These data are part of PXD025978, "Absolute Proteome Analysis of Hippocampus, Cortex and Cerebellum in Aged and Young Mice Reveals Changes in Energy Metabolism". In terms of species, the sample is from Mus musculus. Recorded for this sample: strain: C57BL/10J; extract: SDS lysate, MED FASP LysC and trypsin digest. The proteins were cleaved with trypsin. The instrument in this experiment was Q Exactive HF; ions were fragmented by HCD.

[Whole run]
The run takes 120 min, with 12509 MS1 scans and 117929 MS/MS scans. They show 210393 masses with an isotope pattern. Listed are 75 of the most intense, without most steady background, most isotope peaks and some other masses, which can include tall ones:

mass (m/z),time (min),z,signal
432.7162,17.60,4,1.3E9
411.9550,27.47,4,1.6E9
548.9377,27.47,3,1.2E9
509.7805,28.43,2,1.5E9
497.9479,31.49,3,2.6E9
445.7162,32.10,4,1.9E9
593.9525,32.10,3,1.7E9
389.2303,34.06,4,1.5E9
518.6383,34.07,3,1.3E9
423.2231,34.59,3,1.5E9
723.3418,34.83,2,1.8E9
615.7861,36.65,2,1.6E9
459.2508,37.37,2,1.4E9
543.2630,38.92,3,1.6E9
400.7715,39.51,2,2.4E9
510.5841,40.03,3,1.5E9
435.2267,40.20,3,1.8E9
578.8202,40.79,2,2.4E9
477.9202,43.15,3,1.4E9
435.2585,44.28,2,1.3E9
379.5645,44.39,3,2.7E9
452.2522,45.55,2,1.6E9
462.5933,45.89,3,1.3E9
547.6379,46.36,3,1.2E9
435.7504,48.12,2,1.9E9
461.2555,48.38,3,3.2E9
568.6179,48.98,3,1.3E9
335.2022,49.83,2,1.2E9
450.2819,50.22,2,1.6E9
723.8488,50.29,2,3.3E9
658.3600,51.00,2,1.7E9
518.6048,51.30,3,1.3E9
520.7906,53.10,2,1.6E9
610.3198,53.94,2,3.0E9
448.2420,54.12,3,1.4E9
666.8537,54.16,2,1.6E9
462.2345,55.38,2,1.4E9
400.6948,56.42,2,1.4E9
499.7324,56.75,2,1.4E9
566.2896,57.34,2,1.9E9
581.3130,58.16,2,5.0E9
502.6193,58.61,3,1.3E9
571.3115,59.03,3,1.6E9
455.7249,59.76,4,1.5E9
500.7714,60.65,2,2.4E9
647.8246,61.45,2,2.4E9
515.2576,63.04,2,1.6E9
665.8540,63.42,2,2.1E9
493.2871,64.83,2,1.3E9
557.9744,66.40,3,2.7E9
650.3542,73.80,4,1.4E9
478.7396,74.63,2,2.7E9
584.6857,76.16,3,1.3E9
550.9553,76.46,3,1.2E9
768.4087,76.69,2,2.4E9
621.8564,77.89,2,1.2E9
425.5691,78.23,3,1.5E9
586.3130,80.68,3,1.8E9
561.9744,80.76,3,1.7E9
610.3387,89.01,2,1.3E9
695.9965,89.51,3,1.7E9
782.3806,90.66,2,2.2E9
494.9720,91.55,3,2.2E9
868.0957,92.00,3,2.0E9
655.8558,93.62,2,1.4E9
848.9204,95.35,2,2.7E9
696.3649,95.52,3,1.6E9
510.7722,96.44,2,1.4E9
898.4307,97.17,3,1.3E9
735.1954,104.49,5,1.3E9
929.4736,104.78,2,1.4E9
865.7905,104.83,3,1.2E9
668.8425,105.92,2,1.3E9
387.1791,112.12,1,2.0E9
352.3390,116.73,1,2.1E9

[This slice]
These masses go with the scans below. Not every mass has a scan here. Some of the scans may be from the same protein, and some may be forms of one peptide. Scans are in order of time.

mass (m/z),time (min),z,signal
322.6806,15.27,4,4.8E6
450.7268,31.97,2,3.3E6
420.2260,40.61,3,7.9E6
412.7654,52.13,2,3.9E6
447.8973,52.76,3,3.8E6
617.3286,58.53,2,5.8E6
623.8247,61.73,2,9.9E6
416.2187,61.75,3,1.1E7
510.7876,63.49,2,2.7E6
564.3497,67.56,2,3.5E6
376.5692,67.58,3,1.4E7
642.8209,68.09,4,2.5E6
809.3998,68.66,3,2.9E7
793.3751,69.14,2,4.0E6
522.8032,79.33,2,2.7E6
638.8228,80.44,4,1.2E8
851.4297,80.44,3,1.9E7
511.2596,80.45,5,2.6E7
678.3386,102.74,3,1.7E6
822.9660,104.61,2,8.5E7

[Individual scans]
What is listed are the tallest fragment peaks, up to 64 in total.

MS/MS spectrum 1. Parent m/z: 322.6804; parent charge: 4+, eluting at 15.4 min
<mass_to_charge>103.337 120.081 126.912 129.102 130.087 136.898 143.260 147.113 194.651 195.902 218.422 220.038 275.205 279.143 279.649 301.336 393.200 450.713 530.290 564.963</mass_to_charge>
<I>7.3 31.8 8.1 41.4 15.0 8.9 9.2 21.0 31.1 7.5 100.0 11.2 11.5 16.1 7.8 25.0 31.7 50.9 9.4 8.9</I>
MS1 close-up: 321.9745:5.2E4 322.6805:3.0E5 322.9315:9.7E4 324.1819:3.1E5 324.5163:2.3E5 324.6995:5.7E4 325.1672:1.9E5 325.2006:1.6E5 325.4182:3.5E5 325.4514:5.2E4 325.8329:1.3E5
Call: no confident match

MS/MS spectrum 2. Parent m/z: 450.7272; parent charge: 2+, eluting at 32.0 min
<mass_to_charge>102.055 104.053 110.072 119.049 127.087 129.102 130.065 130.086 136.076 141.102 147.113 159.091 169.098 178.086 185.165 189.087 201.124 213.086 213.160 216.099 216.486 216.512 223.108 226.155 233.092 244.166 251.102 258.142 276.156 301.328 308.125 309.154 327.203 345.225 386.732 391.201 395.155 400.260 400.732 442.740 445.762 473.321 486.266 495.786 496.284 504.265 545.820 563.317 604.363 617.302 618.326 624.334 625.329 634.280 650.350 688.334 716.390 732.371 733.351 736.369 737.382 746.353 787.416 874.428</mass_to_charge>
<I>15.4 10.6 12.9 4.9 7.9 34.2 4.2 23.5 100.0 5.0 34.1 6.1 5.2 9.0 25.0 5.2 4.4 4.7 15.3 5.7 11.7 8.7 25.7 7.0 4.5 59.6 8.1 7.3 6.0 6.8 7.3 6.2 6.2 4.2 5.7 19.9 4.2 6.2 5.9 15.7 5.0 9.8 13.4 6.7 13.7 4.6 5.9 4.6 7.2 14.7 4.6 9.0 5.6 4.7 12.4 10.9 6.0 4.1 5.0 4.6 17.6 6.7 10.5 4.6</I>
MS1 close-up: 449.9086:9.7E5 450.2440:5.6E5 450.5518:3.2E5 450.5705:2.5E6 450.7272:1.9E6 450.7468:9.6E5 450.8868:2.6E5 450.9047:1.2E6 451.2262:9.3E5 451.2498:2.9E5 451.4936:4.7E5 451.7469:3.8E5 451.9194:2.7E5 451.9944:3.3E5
Call: YSSYGVPK
Posterior probability: 99%
Source protein: Prickle-like protein 2 (Prickle2, Q80Y24)
Fragment assignments:
* 147.113 = y(1)
* 244.166 = y(2)
* 400.260 = y(4)
* 563.317 = y(5)
* 650.350 = y(6)
* 737.382 = y(7)
* 251.102 = b(2)
* 129.102 = y(1)-H2O
* 130.086 = y(1)-NH3
* 226.155 = y(2)-H2O
* 233.092 = b(2)-H2O
* 223.108 = a(2)
* 308.125 = int(SYG)
* 395.155 = int(SSYG)
* 136.076 = immonium Y
Probable co-eluting peptide: LRSEMEMGLRK (3+, m/z 450.57): y(4) 473.321, b(4) 486.266, y(5) 604.363, b(6) 746.353

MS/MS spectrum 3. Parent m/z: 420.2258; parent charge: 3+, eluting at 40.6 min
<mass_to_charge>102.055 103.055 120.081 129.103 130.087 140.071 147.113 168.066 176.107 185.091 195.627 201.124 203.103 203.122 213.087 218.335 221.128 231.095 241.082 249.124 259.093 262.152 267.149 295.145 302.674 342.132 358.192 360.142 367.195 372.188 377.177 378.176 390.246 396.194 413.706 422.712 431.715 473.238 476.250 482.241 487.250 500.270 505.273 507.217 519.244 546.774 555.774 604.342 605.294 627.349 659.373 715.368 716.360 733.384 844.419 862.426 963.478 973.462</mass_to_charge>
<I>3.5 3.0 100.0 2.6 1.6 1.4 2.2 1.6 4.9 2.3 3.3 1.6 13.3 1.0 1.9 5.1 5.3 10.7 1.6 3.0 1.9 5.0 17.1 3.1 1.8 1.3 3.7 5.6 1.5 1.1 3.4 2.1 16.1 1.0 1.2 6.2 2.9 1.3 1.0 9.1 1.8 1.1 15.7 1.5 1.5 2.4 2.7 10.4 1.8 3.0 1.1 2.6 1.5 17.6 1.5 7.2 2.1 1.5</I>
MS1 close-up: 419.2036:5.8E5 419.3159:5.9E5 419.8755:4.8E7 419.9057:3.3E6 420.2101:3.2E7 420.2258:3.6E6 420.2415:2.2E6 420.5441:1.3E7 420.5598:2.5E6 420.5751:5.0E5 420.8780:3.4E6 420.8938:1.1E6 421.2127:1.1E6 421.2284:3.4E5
Call: none found
Several fragments fit a peptide of similar m/z: FFTEEVDSRK (3+, m/z 419.88): y(1) 147.113, b(2) 295.145, y(3) 390.246, b(3) 396.194, y(4) 505.273, y(5) 604.342, y(6) 733.384, y(7) 862.426, y(8) 963.478

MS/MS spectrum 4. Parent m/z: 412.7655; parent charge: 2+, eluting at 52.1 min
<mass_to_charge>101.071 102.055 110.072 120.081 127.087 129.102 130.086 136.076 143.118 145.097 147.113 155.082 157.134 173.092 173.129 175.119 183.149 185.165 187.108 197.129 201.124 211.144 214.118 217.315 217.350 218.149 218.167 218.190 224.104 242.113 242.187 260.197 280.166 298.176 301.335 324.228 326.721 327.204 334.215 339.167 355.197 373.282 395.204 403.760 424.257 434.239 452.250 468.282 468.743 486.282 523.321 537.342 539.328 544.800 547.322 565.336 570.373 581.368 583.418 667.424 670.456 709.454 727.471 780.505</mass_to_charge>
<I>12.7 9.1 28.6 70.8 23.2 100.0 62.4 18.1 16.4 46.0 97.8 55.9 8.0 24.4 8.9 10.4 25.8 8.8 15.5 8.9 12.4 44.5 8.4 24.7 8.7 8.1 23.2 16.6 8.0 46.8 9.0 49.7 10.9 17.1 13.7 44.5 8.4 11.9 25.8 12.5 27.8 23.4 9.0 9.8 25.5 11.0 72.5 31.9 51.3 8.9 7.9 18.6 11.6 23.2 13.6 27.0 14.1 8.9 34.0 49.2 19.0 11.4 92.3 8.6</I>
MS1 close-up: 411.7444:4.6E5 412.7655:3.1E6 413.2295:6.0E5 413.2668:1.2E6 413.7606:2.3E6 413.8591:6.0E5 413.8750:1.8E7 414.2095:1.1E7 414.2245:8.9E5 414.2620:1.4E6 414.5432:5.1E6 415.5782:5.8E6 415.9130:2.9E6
Call: PGSPIILK
Posterior probability: 99%
Source protein: Plexin-A2 (Plxna2, P70207)
Fragment assignments:
* 147.113 = y(1)
* 260.197 = y(2)
* 373.282 = y(3)
* 583.418 = y(5)
* 670.456 = y(6)
* 727.471 = y(7)
* 155.082 = b(2)
* 242.113 = b(3)
* 339.167 = b(4)
* 452.250 = b(5)
* 565.336 = b(6)
* 129.102 = y(1)-H2O
* 130.086 = y(1)-NH3
* 242.187 = y(2)-H2O
* 326.721 = y(6)-H2O++
* 709.454 = y(7)-H2O
* 224.104 = b(3)-H2O
* 434.239 = b(5)-H2O
* 547.322 = b(6)-H2O
* 127.087 = a(2)
* 214.118 = a(3)
* 424.257 = a(5)
* 537.342 = a(6)
* 403.760 = precursor-H2O++
* 183.149 = int(PI-CO)
* 211.144 = int(PI)
* 280.166 = int(SPI-H2O)
* 298.176 = int(SPI)
* 324.228 = int(PII)
* 355.197 = int(GSPI)

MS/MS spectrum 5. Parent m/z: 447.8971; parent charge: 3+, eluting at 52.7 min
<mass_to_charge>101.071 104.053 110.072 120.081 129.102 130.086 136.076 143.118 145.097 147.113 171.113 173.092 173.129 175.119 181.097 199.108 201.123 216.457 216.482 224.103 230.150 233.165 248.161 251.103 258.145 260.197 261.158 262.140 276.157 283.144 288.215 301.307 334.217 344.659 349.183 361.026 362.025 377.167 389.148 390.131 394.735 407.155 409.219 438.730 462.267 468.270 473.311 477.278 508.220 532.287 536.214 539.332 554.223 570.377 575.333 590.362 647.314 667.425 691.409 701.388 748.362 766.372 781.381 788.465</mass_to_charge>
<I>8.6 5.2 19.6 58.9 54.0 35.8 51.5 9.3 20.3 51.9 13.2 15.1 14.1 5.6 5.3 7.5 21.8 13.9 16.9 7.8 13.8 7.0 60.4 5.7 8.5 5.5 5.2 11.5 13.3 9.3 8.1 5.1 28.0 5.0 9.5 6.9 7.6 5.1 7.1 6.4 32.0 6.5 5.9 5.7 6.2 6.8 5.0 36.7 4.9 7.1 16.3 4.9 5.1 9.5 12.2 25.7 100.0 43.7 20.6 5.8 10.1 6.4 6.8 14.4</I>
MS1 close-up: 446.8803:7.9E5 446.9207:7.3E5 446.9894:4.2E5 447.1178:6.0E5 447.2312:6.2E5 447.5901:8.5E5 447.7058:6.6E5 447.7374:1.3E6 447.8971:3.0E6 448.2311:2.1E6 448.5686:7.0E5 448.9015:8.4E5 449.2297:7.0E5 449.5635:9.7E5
Call: QDYFPTLSSRK
Posterior probability: 99%
Source protein: Plexin-A2 (Plxna2, P70207)
Fragment assignments:
* 147.113 = y(1)
* 477.278 = y(4)
* 590.362 = y(5)
* 691.409 = y(6)
* 788.465 = y(7)
* 394.735 = y(7)++
* 468.270 = y(8)++
* 407.155 = b(3)
* 554.223 = b(4)
* 129.102 = y(1)-H2O
* 130.086 = y(1)-NH3
* 389.148 = b(3)-H2O
* 390.131 = b(3)-NH3
* 536.214 = b(4)-H2O
* 101.071 = a(1)
* 120.081 = immonium F
* 136.076 = immonium Y

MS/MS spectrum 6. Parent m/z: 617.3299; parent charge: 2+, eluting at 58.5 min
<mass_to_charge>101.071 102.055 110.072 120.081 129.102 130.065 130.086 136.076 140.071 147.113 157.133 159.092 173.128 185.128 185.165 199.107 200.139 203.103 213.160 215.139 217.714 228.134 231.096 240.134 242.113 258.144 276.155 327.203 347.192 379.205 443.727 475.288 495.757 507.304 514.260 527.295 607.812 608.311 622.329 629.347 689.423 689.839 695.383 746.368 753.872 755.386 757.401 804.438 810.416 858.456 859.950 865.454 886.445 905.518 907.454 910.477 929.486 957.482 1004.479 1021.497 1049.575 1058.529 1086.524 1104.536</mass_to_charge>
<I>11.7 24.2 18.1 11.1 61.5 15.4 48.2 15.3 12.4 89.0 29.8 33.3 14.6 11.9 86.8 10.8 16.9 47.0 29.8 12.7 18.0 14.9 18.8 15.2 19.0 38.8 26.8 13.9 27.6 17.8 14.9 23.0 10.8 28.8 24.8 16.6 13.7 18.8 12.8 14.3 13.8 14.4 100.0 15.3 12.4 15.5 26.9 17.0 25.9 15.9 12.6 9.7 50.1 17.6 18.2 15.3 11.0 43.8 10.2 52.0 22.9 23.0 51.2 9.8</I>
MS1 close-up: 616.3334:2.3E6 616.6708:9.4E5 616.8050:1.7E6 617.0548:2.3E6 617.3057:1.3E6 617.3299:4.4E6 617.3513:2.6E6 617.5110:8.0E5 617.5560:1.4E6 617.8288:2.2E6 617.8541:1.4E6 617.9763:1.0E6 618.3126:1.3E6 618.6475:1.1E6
Call: VLNCDTITQVK
Posterior probability: 99%
Source protein: Plexin-A2 (Plxna2, P70207)
Fragment assignments:
* 147.113 = y(1)
* 475.288 = y(4)
* 689.423 = y(6)
* 907.454 = y(8)
* 1021.497 = y(9)
* 213.160 = b(2)
* 327.203 = b(3)
* 129.102 = y(1)-H2O
* 130.086 = y(1)-NH3
* 1004.479 = y(9)-NH3
* 185.165 = a(2)
* 101.071 = immonium Q
Probable co-eluting peptide: AISGPLPAPASPR (2+, m/z 617.35): b(2) 185.128, y(5) 527.295, y(7) 695.383, y(9) 905.518, y(11) 1049.575

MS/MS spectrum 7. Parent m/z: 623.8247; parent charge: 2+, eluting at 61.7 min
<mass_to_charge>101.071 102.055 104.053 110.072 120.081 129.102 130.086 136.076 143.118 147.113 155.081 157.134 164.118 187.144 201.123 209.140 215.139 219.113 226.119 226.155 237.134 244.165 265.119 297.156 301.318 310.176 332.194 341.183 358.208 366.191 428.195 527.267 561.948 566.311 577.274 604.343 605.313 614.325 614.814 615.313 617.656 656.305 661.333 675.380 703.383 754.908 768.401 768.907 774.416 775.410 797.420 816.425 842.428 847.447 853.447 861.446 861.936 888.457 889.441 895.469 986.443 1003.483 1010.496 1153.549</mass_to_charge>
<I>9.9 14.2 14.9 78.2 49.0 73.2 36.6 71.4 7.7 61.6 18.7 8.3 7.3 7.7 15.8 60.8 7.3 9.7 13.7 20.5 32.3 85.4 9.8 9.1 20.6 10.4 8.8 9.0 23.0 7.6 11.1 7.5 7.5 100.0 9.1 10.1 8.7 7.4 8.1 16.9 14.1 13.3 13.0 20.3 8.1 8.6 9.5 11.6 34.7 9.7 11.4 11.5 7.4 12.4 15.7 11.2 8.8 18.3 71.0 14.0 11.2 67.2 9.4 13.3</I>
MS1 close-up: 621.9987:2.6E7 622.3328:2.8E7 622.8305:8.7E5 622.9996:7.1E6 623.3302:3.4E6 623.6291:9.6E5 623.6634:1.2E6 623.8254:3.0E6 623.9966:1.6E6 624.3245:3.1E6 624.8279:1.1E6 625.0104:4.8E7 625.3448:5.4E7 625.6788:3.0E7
Call: DIREFIDNPK
Posterior probability: 99%
Source protein: Mitochondrial chaperone BCS1 (Bcs1l, Q9CZP5)
Fragment assignments:
* 147.113 = y(1)
* 244.165 = y(2)
* 358.208 = y(3)
* 566.311 = y(9)++
* 661.333 = b(5)
* 774.416 = b(6)
* 889.441 = b(7)
* 1003.483 = b(8)
* 129.102 = y(1)-H2O
* 130.086 = y(1)-NH3
* 226.155 = y(2)-H2O
* 341.183 = y(3)-NH3
* 201.123 = a(2)
* 861.446 = a(7)
* 614.814 = precursor-H2O++
* 615.313 = precursor-NH3++
* 102.055 = immonium E
* 120.081 = immonium F

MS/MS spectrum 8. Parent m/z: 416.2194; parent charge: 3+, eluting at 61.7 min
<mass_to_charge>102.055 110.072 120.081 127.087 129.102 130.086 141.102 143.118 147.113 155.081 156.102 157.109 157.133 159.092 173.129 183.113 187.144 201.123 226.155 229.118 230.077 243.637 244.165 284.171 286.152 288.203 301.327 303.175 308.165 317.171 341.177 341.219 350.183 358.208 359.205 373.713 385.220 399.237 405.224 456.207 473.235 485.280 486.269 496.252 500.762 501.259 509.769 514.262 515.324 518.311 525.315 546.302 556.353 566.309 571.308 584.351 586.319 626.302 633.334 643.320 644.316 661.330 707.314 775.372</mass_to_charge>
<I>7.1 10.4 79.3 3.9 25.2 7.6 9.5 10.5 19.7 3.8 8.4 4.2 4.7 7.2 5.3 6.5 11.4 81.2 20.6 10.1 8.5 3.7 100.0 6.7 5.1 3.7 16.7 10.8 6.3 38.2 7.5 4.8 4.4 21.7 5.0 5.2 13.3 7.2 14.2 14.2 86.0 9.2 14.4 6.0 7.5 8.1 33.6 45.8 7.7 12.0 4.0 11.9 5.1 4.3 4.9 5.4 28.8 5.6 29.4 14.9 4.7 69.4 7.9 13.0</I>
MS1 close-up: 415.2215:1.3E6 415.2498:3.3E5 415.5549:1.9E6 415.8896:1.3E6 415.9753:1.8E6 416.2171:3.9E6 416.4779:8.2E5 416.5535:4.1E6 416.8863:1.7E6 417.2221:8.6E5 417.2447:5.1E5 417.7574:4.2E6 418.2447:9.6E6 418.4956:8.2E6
Same neutral mass as scan 7, at another charge and at about the same time. The peaks in common include that scan's b(5), y(1), y(2), y(3) and y(9)++.
Call: DIREFIDNPK
Posterior probability: 99%
Source protein: Mitochondrial chaperone BCS1 (Bcs1l, Q9CZP5)
Fragment assignments:
* 147.113 = y(1)
* 244.165 = y(2)
* 358.208 = y(3)
* 473.235 = y(4)
* 586.319 = y(5)
* 509.769 = y(8)++
* 566.309 = y(9)++
* 229.118 = b(2)
* 385.220 = b(3)
* 514.262 = b(4)
* 661.330 = b(5)
* 129.102 = y(1)-H2O
* 130.086 = y(1)-NH3
* 226.155 = y(2)-H2O
* 456.207 = y(4)-NH3
* 500.762 = y(8)-H2O++
* 501.259 = y(8)-NH3++
* 496.252 = b(4)-H2O
* 643.320 = b(5)-H2O
* 201.123 = a(2)
* 486.269 = a(4)
* 633.334 = a(5)
* 230.077 = int(DN)
* 286.152 = int(RE)
* 399.237 = int(IRE)
* 546.302 = int(IREF)
* 102.055 = immonium E
* 120.081 = immonium F

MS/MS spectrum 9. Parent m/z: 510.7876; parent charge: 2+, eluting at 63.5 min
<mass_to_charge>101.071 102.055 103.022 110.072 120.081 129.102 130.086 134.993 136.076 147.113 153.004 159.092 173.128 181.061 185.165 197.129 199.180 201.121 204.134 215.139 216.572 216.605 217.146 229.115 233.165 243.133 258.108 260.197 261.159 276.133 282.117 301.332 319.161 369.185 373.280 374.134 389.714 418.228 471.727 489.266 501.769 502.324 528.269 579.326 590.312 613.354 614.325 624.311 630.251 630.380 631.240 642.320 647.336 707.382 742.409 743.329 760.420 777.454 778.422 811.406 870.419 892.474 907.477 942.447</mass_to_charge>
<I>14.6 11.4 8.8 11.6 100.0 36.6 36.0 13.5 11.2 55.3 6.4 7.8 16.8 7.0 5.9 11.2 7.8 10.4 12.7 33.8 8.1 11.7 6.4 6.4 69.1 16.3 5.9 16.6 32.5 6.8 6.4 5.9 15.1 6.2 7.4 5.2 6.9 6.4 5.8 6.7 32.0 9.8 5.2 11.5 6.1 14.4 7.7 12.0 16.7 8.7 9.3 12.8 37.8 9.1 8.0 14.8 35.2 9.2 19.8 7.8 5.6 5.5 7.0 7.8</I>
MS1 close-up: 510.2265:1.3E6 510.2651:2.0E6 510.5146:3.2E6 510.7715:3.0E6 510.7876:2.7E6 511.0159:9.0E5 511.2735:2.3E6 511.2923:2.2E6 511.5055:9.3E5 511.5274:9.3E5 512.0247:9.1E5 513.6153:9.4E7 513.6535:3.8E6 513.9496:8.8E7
Call: LFIGTAVDGK
Posterior probability: 99%
Source protein: Plexin-A2 (Plxna2, P70207)
Fragment assignments:
* 147.113 = y(1)
* 204.134 = y(2)
* 319.161 = y(3)
* 418.228 = y(4)
* 489.266 = y(5)
* 590.312 = y(6)
* 647.336 = y(7)
* 760.420 = y(8)
* 261.159 = b(2)
* 129.102 = y(1)-H2O
* 130.086 = y(1)-NH3
* 742.409 = y(8)-H2O
* 233.165 = a(2)
* 120.081 = immonium F
Probable co-eluting peptide: QDFQELIK (2+, m/z 510.77): y(2) 260.197, y(3) 373.280, y(4) 502.324, y(5) 630.380, y(6) 777.454, y(7) 892.474

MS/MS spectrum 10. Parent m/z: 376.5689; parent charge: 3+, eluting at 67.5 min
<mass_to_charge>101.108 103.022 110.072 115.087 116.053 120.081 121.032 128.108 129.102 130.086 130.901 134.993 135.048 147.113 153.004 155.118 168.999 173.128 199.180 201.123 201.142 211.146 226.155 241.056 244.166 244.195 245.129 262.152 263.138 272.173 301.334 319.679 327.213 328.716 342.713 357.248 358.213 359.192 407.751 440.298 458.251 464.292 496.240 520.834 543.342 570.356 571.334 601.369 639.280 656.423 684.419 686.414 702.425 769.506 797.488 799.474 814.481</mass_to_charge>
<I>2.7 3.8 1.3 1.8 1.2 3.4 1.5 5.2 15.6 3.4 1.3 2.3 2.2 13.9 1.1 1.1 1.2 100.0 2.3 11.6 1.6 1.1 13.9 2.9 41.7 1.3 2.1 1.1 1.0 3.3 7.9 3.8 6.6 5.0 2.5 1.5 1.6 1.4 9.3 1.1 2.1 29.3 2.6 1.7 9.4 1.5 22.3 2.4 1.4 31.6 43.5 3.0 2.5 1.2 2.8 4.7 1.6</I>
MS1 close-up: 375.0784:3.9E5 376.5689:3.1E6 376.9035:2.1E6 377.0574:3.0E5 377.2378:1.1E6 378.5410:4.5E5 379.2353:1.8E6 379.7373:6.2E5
Call: SLLGRPFLPK
Posterior probability: 99%
Source protein: Prickle-like protein 2 (Prickle2, Q80Y24)
Fragment assignments:
* 147.113 = y(1)
* 244.166 = y(2)
* 357.248 = y(3)
* 601.369 = y(5)
* 407.751 = y(7)++
* 464.292 = y(8)++
* 520.834 = y(9)++
* 201.123 = b(2)
* 129.102 = y(1)-H2O
* 130.086 = y(1)-NH3
* 226.155 = y(2)-H2O
* 173.128 = a(2)
* 211.146 = int(LP)
* 245.129 = int(PF)
* 327.213 = int(LGR)
* 358.213 = int(PFL)
* 440.298 = int(LLGR)
* 458.251 = int(GRPF)
* 101.108 = immonium K
* 120.081 = immonium F

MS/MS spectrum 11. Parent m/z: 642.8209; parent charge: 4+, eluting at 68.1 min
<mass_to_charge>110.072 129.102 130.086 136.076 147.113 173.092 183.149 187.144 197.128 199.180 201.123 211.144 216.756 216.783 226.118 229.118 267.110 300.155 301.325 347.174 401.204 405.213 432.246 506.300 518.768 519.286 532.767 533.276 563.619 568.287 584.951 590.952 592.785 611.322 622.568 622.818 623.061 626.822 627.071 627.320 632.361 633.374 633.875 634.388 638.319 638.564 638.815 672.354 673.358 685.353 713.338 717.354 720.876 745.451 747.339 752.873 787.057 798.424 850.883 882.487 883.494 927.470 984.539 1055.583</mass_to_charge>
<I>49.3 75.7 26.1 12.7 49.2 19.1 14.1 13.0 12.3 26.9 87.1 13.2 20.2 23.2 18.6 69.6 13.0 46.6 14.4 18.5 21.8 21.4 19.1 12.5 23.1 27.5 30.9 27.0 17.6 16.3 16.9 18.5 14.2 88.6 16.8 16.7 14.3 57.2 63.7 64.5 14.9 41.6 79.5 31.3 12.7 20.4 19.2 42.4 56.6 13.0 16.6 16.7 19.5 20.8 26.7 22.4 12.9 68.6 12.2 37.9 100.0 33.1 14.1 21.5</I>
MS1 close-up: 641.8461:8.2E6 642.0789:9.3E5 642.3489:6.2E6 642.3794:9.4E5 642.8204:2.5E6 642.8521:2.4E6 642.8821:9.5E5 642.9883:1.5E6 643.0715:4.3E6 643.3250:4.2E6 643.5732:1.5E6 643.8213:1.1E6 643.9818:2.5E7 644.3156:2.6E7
Call: WLRNIDEHANEDVERM[+15.9949]LLGNK
Posterior probability: 90%
Source protein: Ras-related protein Rab-10 (Rab10, P61027)
Fragment assignments:
* 147.113 = y(1)
* 717.354 = y(12)++
* 752.873 = y(13)++
* 590.952 = y(15)+++
* 798.424 = b(6)
* 927.470 = b(7)
* 532.767 = b(8)++
* 568.287 = b(9)++
* 747.339 = b(12)++
* 713.338 = b(17)+++
* 129.102 = y(1)-H2O
* 130.086 = y(1)-NH3
* 685.353 = y(12)-CH4SO++
* 720.876 = y(13)-CH4SO++
* 626.822 = precursor-CH4SO++++
* 638.319 = precursor-H2O++++
* 638.564 = precursor-NH3++++
* 110.072 = immonium H
* 627.071 = precursor-CH4SO++++ isotope
* 627.320 = precursor-CH4SO++++ 2nd isotope
* 638.815 = precursor-NH3++++ isotope
Probable co-eluting peptide: DIATPIPAEEVK (2+, m/z 641.85): b(2) 229.118, b(3) 300.155, b(4) 401.204, y(6) 672.354, y(8) 882.487

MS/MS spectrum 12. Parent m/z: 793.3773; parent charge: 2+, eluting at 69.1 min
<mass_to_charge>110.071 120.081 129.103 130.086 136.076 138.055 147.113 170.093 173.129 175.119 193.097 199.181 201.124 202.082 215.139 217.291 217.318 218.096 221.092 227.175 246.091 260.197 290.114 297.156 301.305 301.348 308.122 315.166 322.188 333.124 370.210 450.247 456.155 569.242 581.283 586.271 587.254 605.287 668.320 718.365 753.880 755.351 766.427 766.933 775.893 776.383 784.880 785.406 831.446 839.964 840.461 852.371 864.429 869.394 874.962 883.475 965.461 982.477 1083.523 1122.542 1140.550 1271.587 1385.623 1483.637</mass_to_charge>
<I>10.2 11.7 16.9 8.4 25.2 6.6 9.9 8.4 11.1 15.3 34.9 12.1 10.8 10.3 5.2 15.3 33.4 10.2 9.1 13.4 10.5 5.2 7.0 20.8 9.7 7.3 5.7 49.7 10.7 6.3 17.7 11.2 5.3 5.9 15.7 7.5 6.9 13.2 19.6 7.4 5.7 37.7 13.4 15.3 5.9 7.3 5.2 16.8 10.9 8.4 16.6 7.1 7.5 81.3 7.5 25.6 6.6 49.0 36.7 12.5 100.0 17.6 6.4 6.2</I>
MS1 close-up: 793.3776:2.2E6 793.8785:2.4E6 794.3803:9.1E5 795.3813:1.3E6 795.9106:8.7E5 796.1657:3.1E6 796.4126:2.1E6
Call: LSNMGTLNSSMQFR
Posterior probability: 99%
Source protein: Prickle-like protein 2 (Prickle2, Q80Y24)
Fragment assignments:
* 175.119 = y(1)
* 322.188 = y(2)
* 450.247 = y(3)
* 581.283 = y(4)
* 668.320 = y(5)
* 755.351 = y(6)
* 869.394 = y(7)
* 982.477 = y(8)
* 1083.523 = y(9)
* 1140.550 = y(10)
* 1271.587 = y(11)
* 1385.623 = y(12)
* 201.124 = b(2)
* 315.166 = b(3)
* 852.371 = y(7)-NH3
* 1122.542 = y(10)-H2O
* 297.156 = b(3)-H2O
* 586.271 = b(6)-H2O
* 587.254 = b(6)-NH3
* 173.129 = a(2)
* 202.082 = int(SN)
* 215.139 = int(TL)
* 218.096 = int(NM-CO)
* 246.091 = int(NM)
* 333.124 = int(SNM)
* 120.081 = immonium F

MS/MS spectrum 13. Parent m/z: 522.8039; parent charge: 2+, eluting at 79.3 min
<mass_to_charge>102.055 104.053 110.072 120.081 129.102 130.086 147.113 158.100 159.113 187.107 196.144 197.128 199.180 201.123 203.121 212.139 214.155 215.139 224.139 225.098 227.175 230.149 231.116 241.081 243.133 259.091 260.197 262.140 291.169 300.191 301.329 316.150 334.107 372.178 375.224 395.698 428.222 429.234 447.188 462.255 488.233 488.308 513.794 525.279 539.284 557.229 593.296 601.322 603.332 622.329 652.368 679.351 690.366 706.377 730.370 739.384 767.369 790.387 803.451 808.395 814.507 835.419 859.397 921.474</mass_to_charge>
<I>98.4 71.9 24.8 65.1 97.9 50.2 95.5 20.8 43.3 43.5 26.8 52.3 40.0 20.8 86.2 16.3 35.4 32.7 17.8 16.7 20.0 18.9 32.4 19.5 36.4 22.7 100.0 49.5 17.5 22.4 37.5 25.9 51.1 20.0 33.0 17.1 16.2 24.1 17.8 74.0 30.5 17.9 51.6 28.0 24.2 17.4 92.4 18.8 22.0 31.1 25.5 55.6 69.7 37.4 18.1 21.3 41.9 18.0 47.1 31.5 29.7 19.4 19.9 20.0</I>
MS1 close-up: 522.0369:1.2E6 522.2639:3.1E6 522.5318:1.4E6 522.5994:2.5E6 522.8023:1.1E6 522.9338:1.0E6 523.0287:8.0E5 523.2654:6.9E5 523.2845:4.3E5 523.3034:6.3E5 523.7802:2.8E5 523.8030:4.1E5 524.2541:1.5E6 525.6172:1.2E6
Call: QLLSDLIDK
Posterior probability: 90%
Source protein: Plexin-A2 (Plxna2, P70207)
Fragment assignments:
* 147.113 = y(1)
* 262.140 = y(2)
* 375.224 = y(3)
* 488.308 = y(4)
* 603.332 = y(5)
* 690.366 = y(6)
* 803.451 = y(7)
* 129.102 = y(1)-H2O
* 130.086 = y(1)-NH3
* 224.139 = b(2)-H2O
* 539.284 = b(5)-H2O
* 652.368 = b(6)-H2O
* 214.155 = a(2)
* 513.794 = precursor-H2O++
* 316.150 = int(LSD)
* 429.234 = int(LLSD)

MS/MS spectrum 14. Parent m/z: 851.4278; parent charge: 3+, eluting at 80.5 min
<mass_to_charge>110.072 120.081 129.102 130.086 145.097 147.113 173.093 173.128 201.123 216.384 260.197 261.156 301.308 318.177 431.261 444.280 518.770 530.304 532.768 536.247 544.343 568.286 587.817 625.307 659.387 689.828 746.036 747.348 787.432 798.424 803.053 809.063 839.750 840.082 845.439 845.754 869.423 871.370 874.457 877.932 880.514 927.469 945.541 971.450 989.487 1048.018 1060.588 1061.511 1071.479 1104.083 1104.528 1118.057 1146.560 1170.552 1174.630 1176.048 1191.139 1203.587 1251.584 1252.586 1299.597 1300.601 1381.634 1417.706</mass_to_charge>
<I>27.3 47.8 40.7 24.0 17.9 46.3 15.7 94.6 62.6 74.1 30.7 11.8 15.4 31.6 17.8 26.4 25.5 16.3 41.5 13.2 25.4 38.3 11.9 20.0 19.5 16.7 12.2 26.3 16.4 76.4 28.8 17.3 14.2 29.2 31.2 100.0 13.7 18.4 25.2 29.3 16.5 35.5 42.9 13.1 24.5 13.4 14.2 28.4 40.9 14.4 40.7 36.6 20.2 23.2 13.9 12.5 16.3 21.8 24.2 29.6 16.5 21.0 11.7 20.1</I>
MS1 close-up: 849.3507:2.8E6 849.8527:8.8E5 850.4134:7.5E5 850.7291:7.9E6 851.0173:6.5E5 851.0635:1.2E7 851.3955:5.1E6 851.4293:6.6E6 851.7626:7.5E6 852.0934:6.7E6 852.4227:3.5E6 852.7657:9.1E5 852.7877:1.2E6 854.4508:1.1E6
Relative to scan 11, this peptide measures about 15.99 Da lighter. The peaks in common include scan 11's b(6), b(7), b(8)++, b(9)++, b(12)++ and y(1).
Call: WLRNIDEHANEDVERMLLGNK
Posterior probability: 99%
Source protein: Ras-related protein Rab-10 (Rab10, P61027)
Fragment assignments:
* 147.113 = y(1)
* 261.156 = y(2)
* 318.177 = y(3)
* 431.261 = y(4)
* 544.343 = y(5)
* 530.304 = y(9)++
* 1174.630 = y(10)
* 587.817 = y(10)++
* 1417.706 = y(12)
* 877.932 = y(15)++
* 798.424 = b(6)
* 927.469 = b(7)
* 532.768 = b(8)++
* 568.286 = b(9)++
* 625.307 = b(10)++
* 689.828 = b(11)++
* 747.348 = b(12)++
* 1061.511 = b(17)++
* 1118.057 = b(18)++
* 1146.560 = b(19)++
* 1203.587 = b(20)++
* 129.102 = y(1)-H2O
* 130.086 = y(1)-NH3
* 869.423 = y(15)-NH3++
* 845.754 = precursor-NH3+++
* 110.072 = immonium H

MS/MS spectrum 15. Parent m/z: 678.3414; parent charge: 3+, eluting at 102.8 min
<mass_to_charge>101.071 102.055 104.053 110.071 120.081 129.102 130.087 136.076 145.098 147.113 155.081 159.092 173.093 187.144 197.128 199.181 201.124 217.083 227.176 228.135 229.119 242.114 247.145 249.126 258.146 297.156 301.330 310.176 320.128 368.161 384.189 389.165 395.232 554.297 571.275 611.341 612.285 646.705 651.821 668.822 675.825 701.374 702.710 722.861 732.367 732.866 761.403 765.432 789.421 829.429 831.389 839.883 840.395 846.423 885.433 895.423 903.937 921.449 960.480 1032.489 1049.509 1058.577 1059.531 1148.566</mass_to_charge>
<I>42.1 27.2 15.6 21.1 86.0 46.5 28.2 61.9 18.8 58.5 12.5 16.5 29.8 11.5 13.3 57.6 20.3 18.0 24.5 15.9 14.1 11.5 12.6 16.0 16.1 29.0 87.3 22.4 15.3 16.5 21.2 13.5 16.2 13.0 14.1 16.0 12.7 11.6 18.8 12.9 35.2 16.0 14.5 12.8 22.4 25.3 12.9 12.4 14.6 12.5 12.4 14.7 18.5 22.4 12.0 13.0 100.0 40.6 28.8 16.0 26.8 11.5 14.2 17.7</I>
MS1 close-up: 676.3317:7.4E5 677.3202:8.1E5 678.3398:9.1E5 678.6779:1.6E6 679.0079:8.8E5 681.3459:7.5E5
Call: ATSEISPAQVQGYFMLYK
Posterior probability: 99%
Source protein: Mitochondrial chaperone BCS1 (Bcs1l, Q9CZP5)
Fragment assignments:
* 147.113 = y(1)
* 310.176 = y(2)
* 554.297 = y(4)
* 701.374 = y(5)
* 921.449 = y(7)
* 1049.509 = y(8)
* 1148.566 = y(9)
* 722.861 = y(12)++
* 173.093 = b(2)
* 389.165 = b(4)
* 885.433 = b(9)
* 129.102 = y(1)-H2O
* 130.087 = y(1)-NH3
* 1032.489 = y(8)-NH3
* 155.081 = b(2)-H2O
* 242.114 = b(3)-H2O
* 571.275 = b(6)-H2O
* 145.098 = a(2)
* 297.156 = int(PAQ)
* 368.161 = int(GYF)
* 384.189 = int(SPAQ)
* 101.071 = immonium Q
* 102.055 = immonium E
* 104.053 = immonium M
* 120.081 = immonium F
* 136.076 = immonium Y

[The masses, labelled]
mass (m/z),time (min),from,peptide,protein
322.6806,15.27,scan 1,unknown,-
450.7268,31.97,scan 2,YSSYGVPK,Prickle2
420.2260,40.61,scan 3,unknown,-
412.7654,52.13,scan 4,PGSPIILK,Plxna2
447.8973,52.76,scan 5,QDYFPTLSSRK,Plxna2
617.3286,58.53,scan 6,VLNCDTITQVK,Plxna2
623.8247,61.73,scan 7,DIREFIDNPK,Bcs1l
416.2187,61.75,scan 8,DIREFIDNPK,Bcs1l
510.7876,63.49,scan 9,LFIGTAVDGK,Plxna2
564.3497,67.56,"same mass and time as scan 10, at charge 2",SLLGRPFLPK,Prickle2
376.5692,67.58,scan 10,SLLGRPFLPK,Prickle2
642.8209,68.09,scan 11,WLRNIDEHANEDVERM[+15.9949]LLGNK,Rab10
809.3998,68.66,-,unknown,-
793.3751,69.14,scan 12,LSNMGTLNSSMQFR,Prickle2
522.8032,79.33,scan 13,QLLSDLIDK,Plxna2
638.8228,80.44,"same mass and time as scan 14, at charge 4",WLRNIDEHANEDVERMLLGNK,Rab10
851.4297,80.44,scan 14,WLRNIDEHANEDVERMLLGNK,Rab10
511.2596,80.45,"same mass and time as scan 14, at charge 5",WLRNIDEHANEDVERMLLGNK,Rab10
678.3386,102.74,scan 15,ATSEISPAQVQGYFMLYK,Bcs1l
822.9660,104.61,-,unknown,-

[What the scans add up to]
- Scans 2, 10 and 12: 3 peptides of Prickle-like protein 2 (Prickle2, Q80Y24). These scans cover residues 291-300, 588-601 and 814-821 of its 845 residues.
- Scans 4, 5, 6, 9 and 13: 5 peptides of Plexin-A2 (Plxna2, P70207). These scans cover residues 182-202, 1158-1165, 1407-1415 and 1519-1529 of its 1894 residues.
- Scans 7, 8 and 15: 2 peptides of Mitochondrial chaperone BCS1 (Bcs1l, Q9CZP5). These scans cover residues 204-213 and 387-404 of its 418 residues.